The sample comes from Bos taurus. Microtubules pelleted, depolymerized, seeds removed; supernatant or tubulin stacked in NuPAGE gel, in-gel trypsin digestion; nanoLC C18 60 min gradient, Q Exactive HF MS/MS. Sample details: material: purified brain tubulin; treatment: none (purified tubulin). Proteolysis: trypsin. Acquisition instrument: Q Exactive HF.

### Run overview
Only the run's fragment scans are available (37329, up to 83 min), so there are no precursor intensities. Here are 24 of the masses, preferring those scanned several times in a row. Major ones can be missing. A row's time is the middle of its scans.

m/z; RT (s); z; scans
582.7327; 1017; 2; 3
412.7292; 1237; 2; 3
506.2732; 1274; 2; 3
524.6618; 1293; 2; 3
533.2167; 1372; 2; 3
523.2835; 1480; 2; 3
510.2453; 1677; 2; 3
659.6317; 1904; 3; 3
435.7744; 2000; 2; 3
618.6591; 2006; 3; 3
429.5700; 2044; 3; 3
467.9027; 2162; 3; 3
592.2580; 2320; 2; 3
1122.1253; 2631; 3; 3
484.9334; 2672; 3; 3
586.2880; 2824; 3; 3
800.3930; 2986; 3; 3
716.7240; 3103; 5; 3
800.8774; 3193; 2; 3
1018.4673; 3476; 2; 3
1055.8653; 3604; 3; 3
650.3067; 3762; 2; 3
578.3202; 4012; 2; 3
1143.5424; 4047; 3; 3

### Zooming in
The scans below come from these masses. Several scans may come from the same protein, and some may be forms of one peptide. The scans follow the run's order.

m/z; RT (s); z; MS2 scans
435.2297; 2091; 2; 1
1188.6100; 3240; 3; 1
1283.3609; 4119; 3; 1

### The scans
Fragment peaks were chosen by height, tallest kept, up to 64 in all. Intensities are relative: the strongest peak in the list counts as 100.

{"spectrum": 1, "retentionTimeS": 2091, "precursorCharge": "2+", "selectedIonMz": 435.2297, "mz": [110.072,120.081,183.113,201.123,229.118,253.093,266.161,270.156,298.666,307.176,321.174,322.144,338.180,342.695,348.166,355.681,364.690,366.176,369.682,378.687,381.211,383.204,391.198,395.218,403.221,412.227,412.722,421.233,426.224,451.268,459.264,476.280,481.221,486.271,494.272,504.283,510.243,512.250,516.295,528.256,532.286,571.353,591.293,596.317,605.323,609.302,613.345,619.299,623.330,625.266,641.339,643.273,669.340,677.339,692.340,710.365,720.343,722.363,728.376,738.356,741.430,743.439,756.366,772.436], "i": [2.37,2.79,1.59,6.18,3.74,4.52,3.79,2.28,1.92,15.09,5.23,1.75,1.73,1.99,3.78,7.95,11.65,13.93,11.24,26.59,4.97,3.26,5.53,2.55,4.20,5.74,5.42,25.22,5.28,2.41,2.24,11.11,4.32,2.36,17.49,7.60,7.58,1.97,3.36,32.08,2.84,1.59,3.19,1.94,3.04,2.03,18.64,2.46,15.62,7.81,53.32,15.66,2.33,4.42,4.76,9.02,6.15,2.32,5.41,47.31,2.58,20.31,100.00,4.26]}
Best match: LDLM[Oxidation]YAK
How sure: possible, 60%
Protein: Tubulin alpha-3 chain (TUBA3, Q32KN8), if the peptide is right
Peak assignments: 528.256 is y4 | 641.339 is y5 | 321.174 is y5++ | 756.366 is y6 | 378.687 is y6++ | 229.118 is b2 | 510.243 is y4-H2O | 738.356 is y6-H2O | 369.682 is y6-H2O++ | 201.123 is a2 | 426.224 is p-H2O++

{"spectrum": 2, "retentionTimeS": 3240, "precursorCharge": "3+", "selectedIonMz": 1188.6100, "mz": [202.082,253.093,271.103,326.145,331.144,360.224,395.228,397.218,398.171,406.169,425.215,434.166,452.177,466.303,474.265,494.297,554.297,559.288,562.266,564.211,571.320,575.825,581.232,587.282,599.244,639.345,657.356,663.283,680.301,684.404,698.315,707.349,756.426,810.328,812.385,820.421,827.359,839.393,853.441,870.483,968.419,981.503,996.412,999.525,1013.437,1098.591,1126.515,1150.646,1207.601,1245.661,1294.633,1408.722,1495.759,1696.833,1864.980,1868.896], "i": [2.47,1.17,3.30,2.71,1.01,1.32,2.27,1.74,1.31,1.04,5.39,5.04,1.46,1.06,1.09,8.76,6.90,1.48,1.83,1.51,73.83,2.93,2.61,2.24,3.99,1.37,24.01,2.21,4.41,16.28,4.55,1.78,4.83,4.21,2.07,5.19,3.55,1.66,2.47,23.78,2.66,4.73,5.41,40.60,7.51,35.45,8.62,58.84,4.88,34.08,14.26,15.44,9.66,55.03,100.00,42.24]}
Best match: RTIQFVDWC[Carbamidomethyl]PTGFKVGIN[Deamidated]YQPPTVVPGGDLAK at M+2
How sure: unlikely, 20%
Lower-ranked matches: RTIQ[Deamidated]FVDWC[Carbamidomethyl]PTGFKVGINYQPPTVVPGGDLAK at M+2 (unlikely, 20%); RTIQFVDWC[Carbamidomethyl]PTGFKVGINYQPPTVVPGGDLAK at M+3 (unlikely, 10%); RTIQFVDWC[Carbamidomethyl]PTGFKVGINYQ[Deamidated]PPTVVPGGDLAK at M+2 (unlikely, 5%)
The 1 Da shift has two readings: isotope or deamidation.
Protein: Tubulin alpha-1D chain (TUBA1D, Q2HJ86) (or a close relative), if the peptide is right
Peak assignments, assuming the first: 657.356 is y7 | 756.426 is y8 | 1150.646 is y12 | 575.825 is y12++ | 639.345 is y7-H2O | 1294.633 is b22-H2O++

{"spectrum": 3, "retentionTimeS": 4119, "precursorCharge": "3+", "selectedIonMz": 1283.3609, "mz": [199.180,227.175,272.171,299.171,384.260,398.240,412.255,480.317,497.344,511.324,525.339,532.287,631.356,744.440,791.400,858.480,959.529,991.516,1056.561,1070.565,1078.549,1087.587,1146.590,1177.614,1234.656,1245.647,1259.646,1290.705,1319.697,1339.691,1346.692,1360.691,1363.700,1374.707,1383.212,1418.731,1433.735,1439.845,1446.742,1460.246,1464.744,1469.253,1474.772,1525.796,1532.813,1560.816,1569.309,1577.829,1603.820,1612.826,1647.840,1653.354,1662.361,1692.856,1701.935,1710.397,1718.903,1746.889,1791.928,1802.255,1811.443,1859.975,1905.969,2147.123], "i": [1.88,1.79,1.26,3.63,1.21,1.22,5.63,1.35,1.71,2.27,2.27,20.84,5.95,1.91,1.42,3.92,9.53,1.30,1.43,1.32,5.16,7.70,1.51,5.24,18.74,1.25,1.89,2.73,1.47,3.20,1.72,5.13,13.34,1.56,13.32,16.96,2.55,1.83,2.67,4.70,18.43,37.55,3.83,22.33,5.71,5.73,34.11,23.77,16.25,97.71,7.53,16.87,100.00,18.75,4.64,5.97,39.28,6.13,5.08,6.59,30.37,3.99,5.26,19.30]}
Best match: LIGQIVSSITASLRFDGALNVDLTEFQTNLVPYPR
How sure: confident, 99%
Protein: Tubulin alpha-1D chain (TUBA1D, Q2HJ86) (or a close relative)
Peak assignments: 272.171 is y2 | 532.287 is y4 | 631.356 is y5 | 744.440 is y6 | 858.480 is y7 | 959.529 is y8 | 1087.587 is y9 | 1234.656 is y10 | 1363.700 is y11 | 1464.744 is y12 | 1577.829 is y13 | 1692.856 is y14 | 1791.928 is y15 | 1905.969 is y16 | 2147.123 is y19 | 1339.691 is y23++ | 1383.212 is y24++ | 1418.731 is y25++ | 1469.253 is y26++ | 1525.796 is y27++ | 1569.309 is y28++ | 1612.826 is y29++ | 1662.361 is y30++ | 1718.903 is y31++ | 1811.443 is y33++ | 227.175 is b2 | 412.255 is b4 | 525.339 is b5 | 1439.845 is b14 | 1701.935 is b16 | 1070.565 is y9-NH3 | 1446.742 is y12-H2O | 1560.816 is y13-NH3 | 1374.707 is y24-NH3++ | 1460.246 is y26-H2O++ | 1603.820 is y29-H2O++ | 1653.354 is y30-H2O++ | 1710.397 is y31-NH3++ | 199.180 is a2 | 384.260 is a4 | 497.344 is a5 | 299.171 is int. IGQ | 398.240 is int. GQIV

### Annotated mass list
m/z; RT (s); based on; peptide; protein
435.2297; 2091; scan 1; LDLM[Oxidation]YAK (uncertain); TUBA3, if the peptide is right
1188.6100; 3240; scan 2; RTIQFVDWC[Carbamidomethyl]PTGFKVGIN[Deamidated]YQPPTVVPGGDLAK at M+2 (only a guess); TUBA1D (or a close relative), if the peptide is right
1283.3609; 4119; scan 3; LIGQIVSSITASLRFDGALNVDLTEFQTNLVPYPR; TUBA1D (or a close relative)